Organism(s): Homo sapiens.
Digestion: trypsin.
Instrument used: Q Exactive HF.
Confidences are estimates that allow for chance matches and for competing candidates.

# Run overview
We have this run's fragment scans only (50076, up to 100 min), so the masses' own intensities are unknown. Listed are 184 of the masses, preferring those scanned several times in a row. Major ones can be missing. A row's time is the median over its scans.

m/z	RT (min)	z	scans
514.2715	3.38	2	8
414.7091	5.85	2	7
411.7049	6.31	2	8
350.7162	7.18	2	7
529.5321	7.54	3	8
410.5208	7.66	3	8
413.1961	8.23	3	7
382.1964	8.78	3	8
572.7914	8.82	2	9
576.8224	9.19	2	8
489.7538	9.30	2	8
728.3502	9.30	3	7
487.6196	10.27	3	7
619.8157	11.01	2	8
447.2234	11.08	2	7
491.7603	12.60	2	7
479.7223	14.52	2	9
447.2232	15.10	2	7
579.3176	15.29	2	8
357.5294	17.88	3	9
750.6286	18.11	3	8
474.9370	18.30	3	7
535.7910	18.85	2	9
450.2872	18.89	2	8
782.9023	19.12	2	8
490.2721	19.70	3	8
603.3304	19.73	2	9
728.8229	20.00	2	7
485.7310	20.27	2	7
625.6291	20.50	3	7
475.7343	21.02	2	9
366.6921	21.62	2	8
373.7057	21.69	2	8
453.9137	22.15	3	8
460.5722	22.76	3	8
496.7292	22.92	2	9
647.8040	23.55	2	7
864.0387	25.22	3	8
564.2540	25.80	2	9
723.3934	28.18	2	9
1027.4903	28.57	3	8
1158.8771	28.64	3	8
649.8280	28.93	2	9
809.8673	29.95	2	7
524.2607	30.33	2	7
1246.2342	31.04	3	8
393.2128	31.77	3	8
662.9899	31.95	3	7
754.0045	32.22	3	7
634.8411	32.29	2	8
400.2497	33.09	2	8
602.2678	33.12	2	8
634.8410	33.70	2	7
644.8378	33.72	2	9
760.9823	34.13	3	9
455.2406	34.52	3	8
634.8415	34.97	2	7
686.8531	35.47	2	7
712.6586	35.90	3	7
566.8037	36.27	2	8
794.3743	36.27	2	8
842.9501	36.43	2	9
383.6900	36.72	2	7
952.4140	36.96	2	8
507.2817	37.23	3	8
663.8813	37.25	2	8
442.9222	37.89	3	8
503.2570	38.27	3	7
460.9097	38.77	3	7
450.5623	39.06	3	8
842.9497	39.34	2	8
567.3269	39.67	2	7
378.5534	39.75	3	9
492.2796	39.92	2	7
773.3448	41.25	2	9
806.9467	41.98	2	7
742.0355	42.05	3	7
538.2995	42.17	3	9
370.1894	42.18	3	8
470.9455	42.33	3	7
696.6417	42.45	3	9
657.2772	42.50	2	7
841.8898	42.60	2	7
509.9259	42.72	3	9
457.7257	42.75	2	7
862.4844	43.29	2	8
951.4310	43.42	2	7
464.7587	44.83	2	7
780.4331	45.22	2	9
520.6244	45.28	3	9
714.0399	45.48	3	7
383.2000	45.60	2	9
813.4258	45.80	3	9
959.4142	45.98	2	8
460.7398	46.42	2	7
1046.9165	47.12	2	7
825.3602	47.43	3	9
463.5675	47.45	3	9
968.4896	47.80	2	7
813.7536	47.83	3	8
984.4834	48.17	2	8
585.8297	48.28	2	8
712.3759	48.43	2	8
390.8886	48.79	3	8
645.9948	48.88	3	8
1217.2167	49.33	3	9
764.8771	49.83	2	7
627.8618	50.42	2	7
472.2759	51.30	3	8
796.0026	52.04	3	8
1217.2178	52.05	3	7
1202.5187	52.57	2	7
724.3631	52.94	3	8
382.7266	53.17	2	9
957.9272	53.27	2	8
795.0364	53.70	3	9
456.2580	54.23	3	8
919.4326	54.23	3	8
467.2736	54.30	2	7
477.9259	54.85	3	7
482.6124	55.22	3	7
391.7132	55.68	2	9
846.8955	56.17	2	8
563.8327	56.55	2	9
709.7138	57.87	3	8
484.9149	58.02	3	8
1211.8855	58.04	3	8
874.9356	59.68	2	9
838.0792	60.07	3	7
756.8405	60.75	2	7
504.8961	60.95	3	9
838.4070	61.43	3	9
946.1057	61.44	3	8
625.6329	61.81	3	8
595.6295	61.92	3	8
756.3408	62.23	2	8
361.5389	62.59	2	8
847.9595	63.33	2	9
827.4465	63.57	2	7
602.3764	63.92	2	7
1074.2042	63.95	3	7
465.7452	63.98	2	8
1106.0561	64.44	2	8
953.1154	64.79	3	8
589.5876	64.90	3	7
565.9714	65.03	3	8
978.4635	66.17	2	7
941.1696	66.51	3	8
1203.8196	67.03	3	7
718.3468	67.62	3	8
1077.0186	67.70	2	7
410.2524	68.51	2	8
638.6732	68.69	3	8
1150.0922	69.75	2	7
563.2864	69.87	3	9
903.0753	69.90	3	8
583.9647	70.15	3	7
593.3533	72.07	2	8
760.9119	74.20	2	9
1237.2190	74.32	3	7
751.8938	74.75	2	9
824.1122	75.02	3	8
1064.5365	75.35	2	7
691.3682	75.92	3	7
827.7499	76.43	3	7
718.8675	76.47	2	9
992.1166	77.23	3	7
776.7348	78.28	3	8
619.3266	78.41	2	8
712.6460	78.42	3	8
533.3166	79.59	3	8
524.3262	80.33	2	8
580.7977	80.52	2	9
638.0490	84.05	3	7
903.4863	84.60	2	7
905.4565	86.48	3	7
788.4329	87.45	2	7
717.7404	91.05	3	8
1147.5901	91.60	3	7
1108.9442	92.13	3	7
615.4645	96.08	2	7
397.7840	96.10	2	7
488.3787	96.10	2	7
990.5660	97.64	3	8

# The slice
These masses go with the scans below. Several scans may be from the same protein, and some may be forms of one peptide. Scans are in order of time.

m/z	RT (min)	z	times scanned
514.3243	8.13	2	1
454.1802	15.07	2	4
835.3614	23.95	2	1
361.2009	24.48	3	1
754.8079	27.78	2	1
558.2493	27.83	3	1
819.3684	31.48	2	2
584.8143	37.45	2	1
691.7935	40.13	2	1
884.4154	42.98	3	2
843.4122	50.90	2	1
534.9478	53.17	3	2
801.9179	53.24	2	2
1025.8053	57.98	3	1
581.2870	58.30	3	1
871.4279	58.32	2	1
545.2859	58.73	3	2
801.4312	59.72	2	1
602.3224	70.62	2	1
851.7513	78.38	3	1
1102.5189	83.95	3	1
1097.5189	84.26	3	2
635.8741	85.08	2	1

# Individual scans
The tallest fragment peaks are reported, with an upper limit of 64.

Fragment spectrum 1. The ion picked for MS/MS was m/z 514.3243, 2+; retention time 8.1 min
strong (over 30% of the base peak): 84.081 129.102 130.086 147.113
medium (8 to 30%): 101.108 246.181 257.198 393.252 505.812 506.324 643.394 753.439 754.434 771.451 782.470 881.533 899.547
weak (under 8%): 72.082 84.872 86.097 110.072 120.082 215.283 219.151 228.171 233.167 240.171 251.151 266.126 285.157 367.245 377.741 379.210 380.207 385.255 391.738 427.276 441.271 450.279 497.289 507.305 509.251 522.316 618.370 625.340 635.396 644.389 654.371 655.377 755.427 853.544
Shortlist:
#1 KKQHLFVK 99%
Source protein: Apolipoprotein B-100 (APOB, P04114)
Fragment ions:
129.10  y1-H2O
84.08  immonium K-NH3
147.11  y1
130.09  y1-NH3
246.18  y2
771.45  y6
393.25  y3
643.39  y5
881.53  b7
899.55  y7
754.43  y6-NH3
782.47  b6
257.20  b2
505.81  parent-NH3++
101.11  a1
441.27  b7++
635.40  b5
379.21  internal QHL
367.25  b3-H2O
522.32  b4
385.26  b3
240.17  b2-NH3
391.74  b6++
450.28  y7++
497.29  internal HLFV
86.10  immonium L/I
228.17  y2-H2O
110.07  immonium H
266.13  internal QH
120.08  immonium F
618.37  b5-NH3
853.54  a7
251.15  internal HL
507.31  internal KQHL
72.08  immonium V

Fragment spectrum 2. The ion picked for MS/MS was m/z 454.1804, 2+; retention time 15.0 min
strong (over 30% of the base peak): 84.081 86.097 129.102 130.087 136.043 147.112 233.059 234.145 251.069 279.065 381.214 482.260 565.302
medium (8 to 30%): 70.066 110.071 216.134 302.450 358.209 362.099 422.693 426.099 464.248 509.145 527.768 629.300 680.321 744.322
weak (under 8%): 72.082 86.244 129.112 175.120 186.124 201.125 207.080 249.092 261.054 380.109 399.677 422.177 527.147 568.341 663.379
Shortlist:
#1 M(+31.99)DM(+15.99)TFSK 90%
Source protein: Apolipoprotein B-100 (APOB, P04114)
Fragment ions:
129.10  y1-H2O
234.15  y2
84.08  immonium K-NH3
147.11  y1
279.07  b2
251.07  a2
482.26  y4
136.04  a1
130.09  y1-NH3
381.21  y3
629.30  y5
426.10  b3
362.10  b3-CH4SO
464.25  y4-H2O
216.13  y2-H2O
680.32  y6-CH4SO
744.32  y6
249.09  internal M(+15.99)T
527.15  b4
422.18  parent-CH4SO++
261.05  b2-H2O

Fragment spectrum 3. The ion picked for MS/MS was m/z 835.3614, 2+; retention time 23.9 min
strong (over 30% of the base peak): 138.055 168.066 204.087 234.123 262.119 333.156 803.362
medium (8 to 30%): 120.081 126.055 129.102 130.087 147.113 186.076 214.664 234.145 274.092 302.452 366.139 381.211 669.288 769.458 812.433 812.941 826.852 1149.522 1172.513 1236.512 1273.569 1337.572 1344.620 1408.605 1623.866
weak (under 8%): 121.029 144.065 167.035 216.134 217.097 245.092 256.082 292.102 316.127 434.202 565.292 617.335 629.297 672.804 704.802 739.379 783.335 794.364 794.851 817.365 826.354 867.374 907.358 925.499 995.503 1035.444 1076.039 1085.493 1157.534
Compared with scan 2, this peptide measures about 762.36 Da heavier. The peaks in common include scan 2's y1, y2, y3 and y5.
Shortlist:
#1 NFATSNKM(+31.99)DM(+15.99)TFSK 90%
Source protein: Apolipoprotein B-100 (APOB, P04114)
Fragment ions:
234.12  a2
803.36  parent-CH4SO++
262.12  b2
333.16  b3
1337.57  y11
234.15  y2
1236.51  y10
120.08  immonium F
826.85  parent-NH3++
129.10  y1-H2O
1273.57  y11-CH4SO
1408.61  y12
147.11  y1
381.21  y3
669.29  y11++
130.09  y1-NH3
907.36  y7
216.13  y2-H2O
826.35  parent-H2O++
672.80  y12-CH4SO++
704.80  y12++
629.30  y5
434.20  b4
1085.49  y9-CH4SO
245.09  b2-NH3
1035.44  y8
316.13  b3-NH3

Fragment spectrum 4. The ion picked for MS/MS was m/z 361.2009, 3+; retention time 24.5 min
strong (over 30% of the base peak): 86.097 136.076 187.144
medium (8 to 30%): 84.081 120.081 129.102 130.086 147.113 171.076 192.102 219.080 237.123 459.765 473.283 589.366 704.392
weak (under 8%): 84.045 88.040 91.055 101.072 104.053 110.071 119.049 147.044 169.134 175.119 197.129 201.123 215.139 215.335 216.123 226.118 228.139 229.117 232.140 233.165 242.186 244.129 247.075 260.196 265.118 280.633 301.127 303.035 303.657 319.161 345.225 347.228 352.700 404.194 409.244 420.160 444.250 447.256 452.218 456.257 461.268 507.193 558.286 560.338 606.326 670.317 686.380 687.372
Shortlist:
#1 YTLN(+0.98)KNSLK 99%
Source protein: Apolipoprotein B-100 (APOB, P04114)
Fragment ions:
136.08  immonium Y
86.10  immonium L/I
187.14  internal TL-CO
129.10  y1-H2O
704.39  y6
147.11  y1
84.08  immonium K-NH3
237.12  a2
130.09  y1-NH3
459.77  y8++
589.37  y5
215.14  internal TL
409.24  y7++
461.27  y4
201.12  internal SL
347.23  y3
352.70  y6++
265.12  b2
197.13  internal TL-H2O
244.13  internal N(+0.98)K
687.37  y6-NH3
260.20  y2
242.19  y2-H2O
229.12  internal LN(+0.98)
686.38  y6-H2O

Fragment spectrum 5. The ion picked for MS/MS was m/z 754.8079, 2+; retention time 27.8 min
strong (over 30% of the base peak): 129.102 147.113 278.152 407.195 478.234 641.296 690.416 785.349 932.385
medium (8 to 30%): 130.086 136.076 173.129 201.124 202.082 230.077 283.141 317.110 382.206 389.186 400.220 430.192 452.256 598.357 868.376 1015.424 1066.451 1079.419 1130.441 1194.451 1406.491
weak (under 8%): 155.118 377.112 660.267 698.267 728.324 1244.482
Shortlist:
#1 LSNDM(+15.99)M(+15.99)GSYAEMK 99%
Source protein: Apolipoprotein B-100 (APOB, P04114)
Fragment ions:
129.10  y1-H2O
278.15  y2
785.35  y7
147.11  y1
932.39  y8
407.20  y3
478.23  y4
641.30  y5
130.09  y1-NH3
389.19  y3-H2O
173.13  a2
1079.42  y9
1130.44  y10-CH4SO
1194.45  y10
201.12  b2
136.08  immonium Y
1015.42  y9-CH4SO
202.08  internal SN
230.08  internal ND
317.11  internal SND
430.19  b4
377.11  internal NDM(+15.99)
728.32  y6
698.27  y12++
660.27  b6-CH4SO

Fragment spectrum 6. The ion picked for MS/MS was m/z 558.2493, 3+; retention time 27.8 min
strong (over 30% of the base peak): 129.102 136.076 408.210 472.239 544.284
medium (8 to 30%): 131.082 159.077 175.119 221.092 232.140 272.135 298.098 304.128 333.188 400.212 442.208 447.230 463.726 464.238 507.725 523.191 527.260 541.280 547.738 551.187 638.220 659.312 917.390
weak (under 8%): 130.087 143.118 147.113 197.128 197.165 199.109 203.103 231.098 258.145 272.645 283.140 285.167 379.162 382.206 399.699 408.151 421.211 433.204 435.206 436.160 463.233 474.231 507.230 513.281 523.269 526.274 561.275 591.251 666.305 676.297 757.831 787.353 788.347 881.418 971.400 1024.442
Shortlist:
#1 GTYGLSC(+47.98)QRDPNTGR 90%
Source protein: Apolipoprotein B-100 (APOB, P04114)
Fragment ions:
544.28  y5
136.08  immonium Y
408.21  y7++
472.24  y8++
659.31  y6
272.14  internal RD
232.14  y2
507.73  b9++
175.12  y1
131.08  a2
463.73  y8-NH3++
159.08  b2
547.74  y9++
523.19  internal SC(+47.98)QR
551.19  internal C(+47.98)QRD
304.13  b3-H2O
527.26  y5-NH3
333.19  y3
221.09  internal YG
447.23  y4
379.16  b4
474.23  b5-H2O
272.65  y5++
436.16  internal C(+47.98)QR
463.23  y8-H2O++
258.15  internal GLS
399.70  y7-NH3++
676.30  y12++
591.25  y10++
526.27  y5-H2O
757.83  y13++
421.21  internal YGLS
285.17  internal QR

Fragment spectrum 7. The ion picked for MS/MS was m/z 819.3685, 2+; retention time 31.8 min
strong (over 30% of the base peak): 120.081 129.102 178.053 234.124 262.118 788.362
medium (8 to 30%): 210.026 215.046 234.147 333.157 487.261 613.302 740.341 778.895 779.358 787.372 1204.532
Compared with scan 3, the neutral mass is about 31.99 Da lighter. Recurring here: scan 3's b2, b3 and y2. Moved by the same mass: scan 3's y10 to 1204.53.
Shortlist:
#1 NFATSNKM(+15.99)DMTFSK 85%
Source protein: Apolipoprotein B-100 (APOB, P04114)
Fragment ions:
234.12  a2
120.08  immonium F
262.12  b2
129.10  y1-H2O
333.16  b3
787.37  parent-CH4SO++
234.15  y2
613.30  y5
1204.53  y10

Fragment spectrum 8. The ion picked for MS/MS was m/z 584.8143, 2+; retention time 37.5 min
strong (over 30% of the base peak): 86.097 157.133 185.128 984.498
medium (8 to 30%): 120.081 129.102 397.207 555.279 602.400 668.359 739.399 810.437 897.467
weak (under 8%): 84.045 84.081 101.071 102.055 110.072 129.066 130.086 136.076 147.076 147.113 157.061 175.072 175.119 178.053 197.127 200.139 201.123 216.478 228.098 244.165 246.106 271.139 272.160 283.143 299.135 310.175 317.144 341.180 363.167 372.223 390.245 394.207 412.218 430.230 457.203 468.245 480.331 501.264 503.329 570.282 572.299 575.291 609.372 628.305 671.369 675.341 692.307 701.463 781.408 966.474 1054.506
Shortlist:
#1 AISSAALSASYK 99%
Source protein: Apolipoprotein B-100 (APOB, P04114)
Fragment ions:
157.13  a2
984.50  y10
86.10  immonium L/I
185.13  b2
739.40  y7
555.28  y5
129.10  y1-H2O
810.44  y8
668.36  y6
897.47  y9
397.21  y3
136.08  immonium Y
147.11  y1
84.08  immonium K-NH3
244.17  a3
272.16  b3
468.25  y4
317.14  internal SSAA
310.18  y2
130.09  y1-NH3
341.18  b4-H2O
201.12  internal IS
147.08  internal SS-CO
412.22  b5-H2O
430.23  b5
175.07  internal SS
157.06  internal SS-H2O
501.26  b6

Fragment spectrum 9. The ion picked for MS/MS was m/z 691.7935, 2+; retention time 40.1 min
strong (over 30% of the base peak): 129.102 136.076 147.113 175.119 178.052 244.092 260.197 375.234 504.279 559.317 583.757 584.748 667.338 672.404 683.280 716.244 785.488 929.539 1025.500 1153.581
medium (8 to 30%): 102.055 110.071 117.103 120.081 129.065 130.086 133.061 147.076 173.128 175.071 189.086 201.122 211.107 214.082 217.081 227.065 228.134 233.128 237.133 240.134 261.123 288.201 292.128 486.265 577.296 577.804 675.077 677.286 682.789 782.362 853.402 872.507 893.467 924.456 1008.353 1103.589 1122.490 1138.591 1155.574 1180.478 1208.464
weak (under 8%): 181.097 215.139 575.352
Shortlist: unknown

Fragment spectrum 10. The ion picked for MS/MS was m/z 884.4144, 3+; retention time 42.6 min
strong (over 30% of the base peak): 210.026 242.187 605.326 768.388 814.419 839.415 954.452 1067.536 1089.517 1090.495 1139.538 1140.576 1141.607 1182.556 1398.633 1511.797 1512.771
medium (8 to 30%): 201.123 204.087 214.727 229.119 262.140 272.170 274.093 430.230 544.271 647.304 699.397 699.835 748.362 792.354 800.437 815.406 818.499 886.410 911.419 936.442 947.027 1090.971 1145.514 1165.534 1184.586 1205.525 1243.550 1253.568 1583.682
Shortlist:
#1 LKTQFNNNEYSQ(+0.98)DLDAYNTKDK selected as M+1 80%
Source protein: Apolipoprotein B-100 (APOB, P04114), if the peptide is right
Fragment ions:
954.45  y8
1182.56  y10
839.42  y7
1398.63  y12
1067.54  y9
242.19  b2
768.39  y6
1090.50  y18++
1089.52  b9
605.33  y5
201.12  internal DL-CO
1583.68  b13
699.84  y12++
229.12  internal DL
1165.53  y10-NH3
1243.55  b21-H2O++
1145.51  y19-H2O++
936.44  y8-H2O
262.14  y2
792.35  b13++
647.30  y11-H2O++

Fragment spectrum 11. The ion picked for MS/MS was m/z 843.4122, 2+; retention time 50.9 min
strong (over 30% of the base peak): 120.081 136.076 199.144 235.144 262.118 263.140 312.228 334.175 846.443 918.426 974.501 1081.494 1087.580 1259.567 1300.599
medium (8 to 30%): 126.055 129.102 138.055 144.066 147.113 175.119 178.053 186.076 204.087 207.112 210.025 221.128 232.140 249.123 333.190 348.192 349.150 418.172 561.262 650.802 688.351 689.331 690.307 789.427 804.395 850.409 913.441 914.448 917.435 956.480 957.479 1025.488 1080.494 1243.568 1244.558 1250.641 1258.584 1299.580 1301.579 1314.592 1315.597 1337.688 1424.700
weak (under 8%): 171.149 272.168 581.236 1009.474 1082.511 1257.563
Shortlist:
#1 FNSSYLQGTNQITGR 99%
Source protein: Apolipoprotein B-100 (APOB, P04114)
Fragment ions:
846.44  y8
974.50  y9
1087.58  y10
136.08  immonium Y
120.08  immonium F
262.12  b2
333.19  y3
1250.64  y11
957.48  y9-NH3
1424.70  y13
1337.69  y12
789.43  y7
175.12  y1
956.48  y9-H2O
349.15  b3
418.17  b4-H2O
232.14  y2
581.24  b5-H2O

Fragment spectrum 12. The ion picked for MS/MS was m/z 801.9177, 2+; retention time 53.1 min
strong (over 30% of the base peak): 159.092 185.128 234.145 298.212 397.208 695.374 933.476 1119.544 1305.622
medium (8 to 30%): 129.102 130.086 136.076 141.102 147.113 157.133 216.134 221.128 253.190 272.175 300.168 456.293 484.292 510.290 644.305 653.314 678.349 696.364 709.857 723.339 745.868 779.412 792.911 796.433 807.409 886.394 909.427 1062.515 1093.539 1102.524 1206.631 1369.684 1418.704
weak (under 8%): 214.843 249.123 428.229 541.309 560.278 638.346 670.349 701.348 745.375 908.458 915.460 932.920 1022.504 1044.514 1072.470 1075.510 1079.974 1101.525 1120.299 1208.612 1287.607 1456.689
Shortlist:
#1 LALWGEHTGQLYSK 99%
Source protein: Apolipoprotein B-100 (APOB, P04114)
Fragment ions:
1119.54  y10
185.13  b2
234.15  y2
159.09  immonium W
1305.62  y11
933.48  y8
397.21  y3
298.21  b3
695.37  y6
653.31  y11++
136.08  immonium Y
129.10  y1-H2O
709.86  y12++
1206.63  b11
1093.54  b10
147.11  y1
157.13  a2
510.29  y4
678.35  y6-NH3
1369.68  b12
484.29  b4
130.09  y1-NH3
1062.52  y9
300.17  internal LW
216.13  y2-H2O
272.18  internal LW-CO
456.29  a4
807.41  b7
644.31  y11-H2O++
1418.70  y12
1102.52  y10-NH3
792.91  parent-H2O++
1101.53  y10-H2O
560.28  y10++
908.46  b8
1287.61  y11-H2O
428.23  internal ALWG
1044.51  y9-H2O
638.35  y5
541.31  b5
701.35  y12-NH3++
745.38  y13++
915.46  y8-H2O
670.35  b6

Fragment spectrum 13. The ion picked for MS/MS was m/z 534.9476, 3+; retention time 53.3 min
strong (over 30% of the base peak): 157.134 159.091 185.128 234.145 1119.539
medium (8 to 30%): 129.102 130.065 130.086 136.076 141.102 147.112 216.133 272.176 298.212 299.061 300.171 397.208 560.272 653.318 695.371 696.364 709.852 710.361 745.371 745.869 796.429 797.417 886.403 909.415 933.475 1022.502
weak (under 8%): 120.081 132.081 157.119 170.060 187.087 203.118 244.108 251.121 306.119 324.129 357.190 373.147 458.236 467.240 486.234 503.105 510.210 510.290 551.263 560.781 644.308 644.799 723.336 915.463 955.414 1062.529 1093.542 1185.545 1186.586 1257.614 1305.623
The same neutral mass as scan 12, at another charge and at about the same time. Shared peaks include scan 12's y8, y9, y10, y10++, y11, y11++, y12++ and y13++.
Shortlist:
#1 LALWGEHTGQLYSK 99%
Source protein: Apolipoprotein B-100 (APOB, P04114)
Fragment ions:
157.13  a2
185.13  b2
234.15  y2
159.09  immonium W
1119.54  y10
653.32  y11++
695.37  y6
933.48  y8
796.43  y7
147.11  y1
129.10  y1-H2O
136.08  immonium Y
397.21  y3
272.18  internal LW-CO
300.17  internal LW
560.27  y10++
709.85  y12++
130.09  y1-NH3
216.13  y2-H2O
745.87  y13++ M+1
298.21  b3
745.37  y13++
644.80  y11-NH3++
1305.62  y11
510.29  y4
1062.53  y9
244.11  internal WG
373.15  internal WGE
306.12  internal GEH-H2O
458.24  y8-H2O++
357.19  internal LWG
1093.54  b10
324.13  internal GEH
915.46  y8-H2O
510.21  internal WGEH
551.26  y10-H2O++
644.31  y11-H2O++
486.23  internal LWGE
467.24  y8++

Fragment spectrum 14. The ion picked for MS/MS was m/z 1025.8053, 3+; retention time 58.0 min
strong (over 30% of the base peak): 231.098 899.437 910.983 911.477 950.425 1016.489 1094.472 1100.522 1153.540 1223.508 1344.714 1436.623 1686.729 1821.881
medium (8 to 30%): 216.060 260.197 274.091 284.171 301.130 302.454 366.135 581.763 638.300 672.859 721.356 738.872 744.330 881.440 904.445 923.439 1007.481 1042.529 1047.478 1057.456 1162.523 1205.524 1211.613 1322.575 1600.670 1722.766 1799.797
Shortlist:
#1 YHM(+15.99)KADSVVDLLSYNVQ(+0.98)GSGETTYDHK selected as M+1 85%
#2 YHM(+15.99)KADSVVDLLSYN(+0.98)VQGSGETTYDHK selected as M+1 5%
Source protein: Apolipoprotein B-100 (APOB, P04114)
Fragment ions under the best match:
1094.47  y10
1223.51  y11
1436.62  y13
950.43  y8
1686.73  y15
1322.58  y12
638.30  b11++
1205.52  y11-H2O
301.13  b2
581.76  b10++
1047.48  b9
1162.52  b10
1799.80  y16
284.17  y2

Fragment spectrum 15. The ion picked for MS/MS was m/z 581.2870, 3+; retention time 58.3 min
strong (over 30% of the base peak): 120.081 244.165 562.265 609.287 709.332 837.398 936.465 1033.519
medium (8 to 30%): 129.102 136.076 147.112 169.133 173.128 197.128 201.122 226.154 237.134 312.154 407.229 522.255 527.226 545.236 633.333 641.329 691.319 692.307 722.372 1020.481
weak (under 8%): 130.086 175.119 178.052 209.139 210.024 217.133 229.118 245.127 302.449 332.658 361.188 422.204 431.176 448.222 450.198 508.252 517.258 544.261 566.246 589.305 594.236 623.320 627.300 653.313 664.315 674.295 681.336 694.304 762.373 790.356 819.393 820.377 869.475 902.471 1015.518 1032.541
Shortlist:
#1 KMTSNFPVDLSDYPK 99%
Source protein: Apolipoprotein B-100 (APOB, P04114)
Fragment ions:
709.33  b6
120.08  immonium F
837.40  y7
244.17  y2
609.29  y5
562.27  b5
1033.52  y9
936.47  y8
545.24  b5-NH3
129.10  y1-H2O
722.37  y6
169.13  internal PV-CO
692.31  b6-NH3
312.15  internal PVD
407.23  y3
136.08  immonium Y
147.11  y1
201.12  internal LS
197.13  internal PV
226.15  y2-H2O
1020.48  b9
522.26  y4
691.32  b6-H2O
173.13  internal LS-CO
517.26  y9++
431.18  internal DLSD
508.25  y9-H2O++
450.20  internal TSNF
229.12  internal DL
681.34  a6
627.30  internal PVDLSD
130.09  y1-NH3
819.39  y7-H2O
820.38  y7-NH3
448.22  b4
361.19  b3
217.13  internal FP-CO
245.13  internal FP

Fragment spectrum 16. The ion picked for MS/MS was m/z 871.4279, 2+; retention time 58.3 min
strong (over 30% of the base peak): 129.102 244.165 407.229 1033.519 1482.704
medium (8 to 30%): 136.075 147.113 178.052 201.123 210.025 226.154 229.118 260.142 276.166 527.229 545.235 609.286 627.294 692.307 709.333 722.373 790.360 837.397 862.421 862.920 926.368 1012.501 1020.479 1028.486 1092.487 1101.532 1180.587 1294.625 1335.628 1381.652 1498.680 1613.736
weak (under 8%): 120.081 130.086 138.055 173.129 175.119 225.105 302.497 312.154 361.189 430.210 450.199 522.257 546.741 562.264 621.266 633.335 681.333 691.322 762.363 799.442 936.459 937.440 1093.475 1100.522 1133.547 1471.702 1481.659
Same neutral mass as scan 15, at another charge and at about the same time. The peaks in common include scan 15's y2, y3, y4, y5, y6, y7, y8 and y9.
Shortlist:
#1 KMTSNFPVDLSDYPK 99%
Source protein: Apolipoprotein B-100 (APOB, P04114)
Fragment ions:
1033.52  y9
244.17  y2
129.10  y1-H2O
407.23  y3
1482.70  y13
136.08  immonium Y
709.33  b6
722.37  y6
1498.68  b13
1335.63  b12
201.12  internal LS
1180.59  y10
226.15  y2-H2O
609.29  y5
147.11  y1
1020.48  b9
1381.65  y12
862.92  parent-NH3++
1294.63  y11
692.31  b6-NH3
837.40  y7
260.14  b2
545.24  b5-NH3
1613.74  y14
627.29  internal PVDLSD
862.42  parent-H2O++
229.12  internal DL
681.33  a6
936.46  y8
450.20  internal TSNF
120.08  immonium F
312.15  internal PVD
562.26  b5
130.09  y1-NH3
1481.66  b13-NH3
522.26  y4
361.19  b3
430.21  b4-H2O
173.13  internal LS-CO

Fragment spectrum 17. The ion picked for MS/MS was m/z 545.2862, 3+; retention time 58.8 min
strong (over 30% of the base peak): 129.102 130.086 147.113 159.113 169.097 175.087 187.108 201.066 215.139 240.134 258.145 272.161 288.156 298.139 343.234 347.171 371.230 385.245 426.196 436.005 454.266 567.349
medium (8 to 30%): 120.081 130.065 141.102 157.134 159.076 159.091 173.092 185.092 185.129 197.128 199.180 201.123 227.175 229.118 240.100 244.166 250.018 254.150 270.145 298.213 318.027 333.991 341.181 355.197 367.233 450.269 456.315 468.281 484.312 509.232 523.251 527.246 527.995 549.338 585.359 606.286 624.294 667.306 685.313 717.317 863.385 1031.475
Shortlist:
#1 VSALLTPAEQTGTW(+31.99)K 90%
Source protein: Apolipoprotein B-100 (APOB, P04114)
Fragment ions:
169.10  b2-H2O
240.13  b3-H2O
347.17  y2-H2O
147.11  y1
272.16  internal SAL
298.14  internal PAE
567.35  b6-H2O
187.11  b2
159.11  a2
258.15  b3
343.23  a4
371.23  b4
129.10  y1-H2O
385.25  internal SALL
130.09  y1-NH3
426.20  internal PAEQ
863.39  y7-H2O
1031.48  y9-H2O
624.29  y5
606.29  y5-H2O
484.31  b5
523.25  y4
527.25  internal PAEQT
270.15  internal TPA
298.21  internal ALL
159.09  immonium W
254.15  internal SAL-H2O
456.32  a5
585.36  b6

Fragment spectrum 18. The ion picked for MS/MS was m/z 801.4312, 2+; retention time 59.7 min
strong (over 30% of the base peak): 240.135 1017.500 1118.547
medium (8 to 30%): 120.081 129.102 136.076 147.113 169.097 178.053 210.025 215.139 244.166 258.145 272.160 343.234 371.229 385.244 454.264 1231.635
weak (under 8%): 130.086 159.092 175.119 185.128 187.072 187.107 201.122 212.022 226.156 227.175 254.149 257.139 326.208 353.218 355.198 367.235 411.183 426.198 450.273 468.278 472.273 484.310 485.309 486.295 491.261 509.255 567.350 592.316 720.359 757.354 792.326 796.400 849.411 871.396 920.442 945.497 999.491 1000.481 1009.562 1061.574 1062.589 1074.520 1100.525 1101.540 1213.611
Compared with scan 17, this peptide measures about 31.99 Da lighter. Shared peaks include that scan's b2, b3, b4, b5 and y1. Moved by the same mass: scan 17's y4 to 491.26, y5 to 592.32.
Shortlist:
#1 VSALLTPAEQTGTWK 99%
Source protein: Apolipoprotein B-100 (APOB, P04114)
Fragment ions:
1017.50  y9
1118.55  y10
240.14  b3-H2O
258.15  b3
1231.64  y11
385.24  internal SALL
371.23  b4
272.16  internal SAL
343.23  a4
129.10  y1-H2O
147.11  y1
169.10  b2-H2O
215.14  internal LT
567.35  b6-H2O
720.36  y6
254.15  internal SAL-H2O
920.44  y8
999.49  y9-H2O
159.09  immonium W
592.32  y5
353.22  b4-H2O
484.31  b5
491.26  y4
426.20  internal PAEQ
1213.61  y11-H2O
227.18  internal LL
187.11  b2
509.26  y9++
1100.53  y10-H2O
185.13  internal AL
849.41  y7
1000.48  y9-NH3
130.09  y1-NH3

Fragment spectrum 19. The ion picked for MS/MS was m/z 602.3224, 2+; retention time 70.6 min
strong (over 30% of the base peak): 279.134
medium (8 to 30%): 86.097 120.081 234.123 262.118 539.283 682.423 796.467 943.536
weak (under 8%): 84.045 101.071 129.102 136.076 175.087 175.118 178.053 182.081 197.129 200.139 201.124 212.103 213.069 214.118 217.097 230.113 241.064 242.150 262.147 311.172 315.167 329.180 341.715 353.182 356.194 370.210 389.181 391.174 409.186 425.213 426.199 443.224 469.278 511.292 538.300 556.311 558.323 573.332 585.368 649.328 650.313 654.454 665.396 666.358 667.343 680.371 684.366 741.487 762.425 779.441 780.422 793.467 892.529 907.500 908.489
Shortlist:
#1 QTVNLQLQPY 99%
Source protein: Apolipoprotein B-100 (APOB, P04114)
Fragment ions:
279.13  y2
86.10  immonium L/I
539.28  b5-NH3
242.15  internal LQ
667.34  b6-NH3
780.42  b7-NH3
684.37  b6
182.08  y1
101.07  a1
666.36  b6-H2O
556.31  b5
136.08  immonium Y
426.20  b4-NH3
538.30  b5-H2O
356.19  internal NLQ
84.05  immonium Q-NH3
389.18  y3-H2O
443.22  b4
908.49  b8-NH3
779.44  b7-H2O
425.21  b4-H2O
370.21  internal QLQ
907.50  b8-H2O
201.12  internal TV
214.12  internal VN
469.28  internal NLQL
311.17  b3-H2O
212.10  b2-H2O
329.18  b3
315.17  internal TVN
230.11  b2

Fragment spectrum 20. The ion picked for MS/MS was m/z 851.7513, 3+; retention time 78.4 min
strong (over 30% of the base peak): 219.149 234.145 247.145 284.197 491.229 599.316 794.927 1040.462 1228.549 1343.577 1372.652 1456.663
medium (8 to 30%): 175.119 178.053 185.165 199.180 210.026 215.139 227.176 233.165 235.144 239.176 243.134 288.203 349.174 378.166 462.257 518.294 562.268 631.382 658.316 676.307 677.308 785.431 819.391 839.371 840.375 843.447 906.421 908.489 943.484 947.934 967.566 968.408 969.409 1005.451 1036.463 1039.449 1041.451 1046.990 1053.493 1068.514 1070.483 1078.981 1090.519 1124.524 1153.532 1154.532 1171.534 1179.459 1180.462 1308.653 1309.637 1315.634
Shortlist:
#1 GLLIFDASSSW(+3.99)GPQM(+15.99)SASVHLDSK 80%
Source protein: Apolipoprotein B-100 (APOB, P04114), if the peptide is right
Fragment ions:
284.20  b3
599.32  y5
1372.65  y13
234.15  y2
1078.98  y20++
943.48  y9
1315.63  y12
349.17  y3
462.26  y4
1005.45  y19++
1090.52  y10
658.32  y12++
1308.65  y13-CH4SO
947.93  y18++

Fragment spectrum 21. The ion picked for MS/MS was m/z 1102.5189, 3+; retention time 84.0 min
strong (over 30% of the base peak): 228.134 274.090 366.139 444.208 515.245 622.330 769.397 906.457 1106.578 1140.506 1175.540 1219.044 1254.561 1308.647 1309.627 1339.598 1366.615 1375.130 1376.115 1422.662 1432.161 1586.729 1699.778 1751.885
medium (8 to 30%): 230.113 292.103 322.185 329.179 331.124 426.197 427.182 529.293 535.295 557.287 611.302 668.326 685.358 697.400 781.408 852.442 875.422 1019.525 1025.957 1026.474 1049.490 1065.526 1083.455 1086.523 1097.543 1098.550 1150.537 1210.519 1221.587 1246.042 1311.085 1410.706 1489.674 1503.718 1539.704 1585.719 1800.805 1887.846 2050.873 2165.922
Shortlist:
#1 LNTDIAGLASAIDM(+31.99)STNYNSDSLHFSNVFR 85%
Source protein: Apolipoprotein B-100 (APOB, P04114)
Fragment ions:
906.46  y7
1339.60  y24++
444.21  b4
769.40  y6
1254.56  y22++
1375.13  y25++
622.33  y5
1219.04  y21++
228.13  b2
1106.58  y9
1422.66  y12
1175.54  y20++
1308.65  y11
1366.62  y25-NH3++
1586.73  y13 M+1
1699.78  y14
2165.92  y18
1083.46  y18++
1025.96  y17++
668.33  b7-NH3
331.12  internal NTD
557.29  b5
1221.59  y10
1539.70  y28++
1311.09  y23++
1585.72  y13
426.20  b4-H2O
611.30  y10++
781.41  b8-NH3
1800.81  y15
322.19  y2
329.18  b3
1210.52  y21-NH3++
1887.85  y16
1246.04  y22-NH3++
535.30  y4
427.18  b4-NH3
1019.53  y8
529.29  a5
2050.87  y17
852.44  b9-NH3
685.36  b7
230.11  internal ASA

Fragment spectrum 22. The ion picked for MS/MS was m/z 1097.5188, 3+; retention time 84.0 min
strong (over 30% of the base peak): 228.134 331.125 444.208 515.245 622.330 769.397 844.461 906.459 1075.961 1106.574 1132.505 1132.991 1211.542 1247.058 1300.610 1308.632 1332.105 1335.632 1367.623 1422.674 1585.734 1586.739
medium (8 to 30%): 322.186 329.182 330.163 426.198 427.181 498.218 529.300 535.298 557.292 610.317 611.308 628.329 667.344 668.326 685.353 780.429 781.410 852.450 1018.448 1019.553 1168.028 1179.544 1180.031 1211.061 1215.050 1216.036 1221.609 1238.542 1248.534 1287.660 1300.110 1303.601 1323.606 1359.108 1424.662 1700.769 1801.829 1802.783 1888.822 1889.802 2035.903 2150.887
Compared with scan 21, this peptide measures about 15.00 Da lighter. Shared peaks include scan 21's y6, y7, y9, y10, y10++, y11, y12 and y13. Shifted by that mass, divided by the ion's charge: that scan's y17 to 2035.90, y17++ to 1018.45, y18 to 2150.89, y18++ to 1075.96, y20++ to 1168.03.
Shortlist:
#1 LNTDIAGLASAIDM(+15.99)STN(+0.98)YNSDSLHFSNVFR 95%
Source protein: Apolipoprotein B-100 (APOB, P04114)
Fragment ions:
906.46  y7
444.21  b4
1247.06  y22++
769.40  y6
1367.62  y25++
622.33  y5
1332.11  y24++
1106.57  y9
228.13  b2
1211.54  y21++
1308.63  y11
1586.74  y13 M+1
1422.67  y12
1585.73  y13
1300.61  y24-CH4SO++ M+1
331.13  internal NTD
1335.63  y25-CH4SO++
1075.96  y18++
1132.51  y19++
1888.82  y16
1700.77  y14
1215.05  y22-CH4SO++
329.18  b3
781.41  b8-NH3
685.35  b7
1323.61  y24-NH3++
427.18  b4-NH3
557.29  b5
426.20  b4-H2O
1018.45  y17++
1168.03  y20++
611.31  y10++
1300.11  y24-CH4SO++
1221.61  y10
628.33  b6
322.19  y2
1303.60  y23++
668.33  b7-NH3
529.30  a5
1801.83  y15
780.43  b8-H2O
1359.11  y25-NH3++
535.30  y4
2035.90  y17
610.32  b6-H2O
852.45  b9-NH3
2150.89  y18
1019.55  y8
667.34  b7-H2O
330.16  internal TDI
1238.54  y22-NH3++

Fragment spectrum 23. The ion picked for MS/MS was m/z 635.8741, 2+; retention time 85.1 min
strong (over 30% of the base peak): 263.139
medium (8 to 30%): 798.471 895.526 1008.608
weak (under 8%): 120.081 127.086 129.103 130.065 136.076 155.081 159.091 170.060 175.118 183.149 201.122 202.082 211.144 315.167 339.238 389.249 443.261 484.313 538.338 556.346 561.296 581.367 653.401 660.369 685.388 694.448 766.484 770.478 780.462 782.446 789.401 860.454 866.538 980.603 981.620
Shortlist:
#1 NSLKIEIPLPF 99%
Source protein: Apolipoprotein B-100 (APOB, P04114)
Fragment ions:
263.14  y2
798.47  b7
1008.61  b9
895.53  b8
685.39  b6
484.31  internal LKIE
315.17  b3
556.35  b5
120.08  immonium F
183.15  internal IP-CO
211.14  internal IP
538.34  b5-H2O
202.08  b2
443.26  b4
780.46  b7-H2O
770.48  a7
201.12  internal SL

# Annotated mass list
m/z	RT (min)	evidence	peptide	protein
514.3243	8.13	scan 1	KKQHLFVK	APOB
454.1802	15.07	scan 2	M(+31.99)DM(+15.99)TFSK	APOB
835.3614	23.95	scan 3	NFATSNKM(+31.99)DM(+15.99)TFSK	APOB
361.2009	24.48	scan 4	YTLN(+0.98)KNSLK	APOB
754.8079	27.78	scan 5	LSNDM(+15.99)M(+15.99)GSYAEMK	APOB
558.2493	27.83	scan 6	GTYGLSC(+47.98)QRDPNTGR	APOB
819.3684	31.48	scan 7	NFATSNKM(+15.99)DMTFSK	APOB
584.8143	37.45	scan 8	AISSAALSASYK	APOB
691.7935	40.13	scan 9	no label	-
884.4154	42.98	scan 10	LKTQFNNNEYSQ(+0.98)DLDAYNTKDK selected as M+1 (uncertain)	APOB, if the peptide is right
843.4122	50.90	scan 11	FNSSYLQGTNQITGR	APOB
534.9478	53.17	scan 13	LALWGEHTGQLYSK	APOB
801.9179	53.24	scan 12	LALWGEHTGQLYSK	APOB
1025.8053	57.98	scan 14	YHM(+15.99)KADSVVDLLSYNVQ(+0.98)GSGETTYDHK selected as M+1	APOB
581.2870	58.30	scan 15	KMTSNFPVDLSDYPK	APOB
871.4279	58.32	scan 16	KMTSNFPVDLSDYPK	APOB
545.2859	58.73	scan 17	VSALLTPAEQTGTW(+31.99)K	APOB
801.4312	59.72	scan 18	VSALLTPAEQTGTWK	APOB
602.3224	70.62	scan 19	QTVNLQLQPY	APOB
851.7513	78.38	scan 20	GLLIFDASSSW(+3.99)GPQM(+15.99)SASVHLDSK (uncertain)	APOB, if the peptide is right
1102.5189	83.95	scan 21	LNTDIAGLASAIDM(+31.99)STNYNSDSLHFSNVFR	APOB
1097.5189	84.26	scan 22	LNTDIAGLASAIDM(+15.99)STN(+0.98)YNSDSLHFSNVFR	APOB
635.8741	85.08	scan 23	NSLKIEIPLPF	APOB

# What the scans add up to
- Scans 1, 2, 3, 4, 5, 6, 7, 8, 11, 12, 13, 14, 15, 16, 17, 18, 19, 21, 22 and 23: 15 peptides of Apolipoprotein B-100 (APOB, P04114). These scans cover residues 1188-1202, 1287-1302, 1389-1415, 1475-1482, 1499-1513, 1522-1536, 1580-1593, 1738-1750, 1782-1791, 1841-1852, 1868-1897, 1917-1930 and 1968-1982 of its 4563 residues. Scans 10 and 20 may belong here too.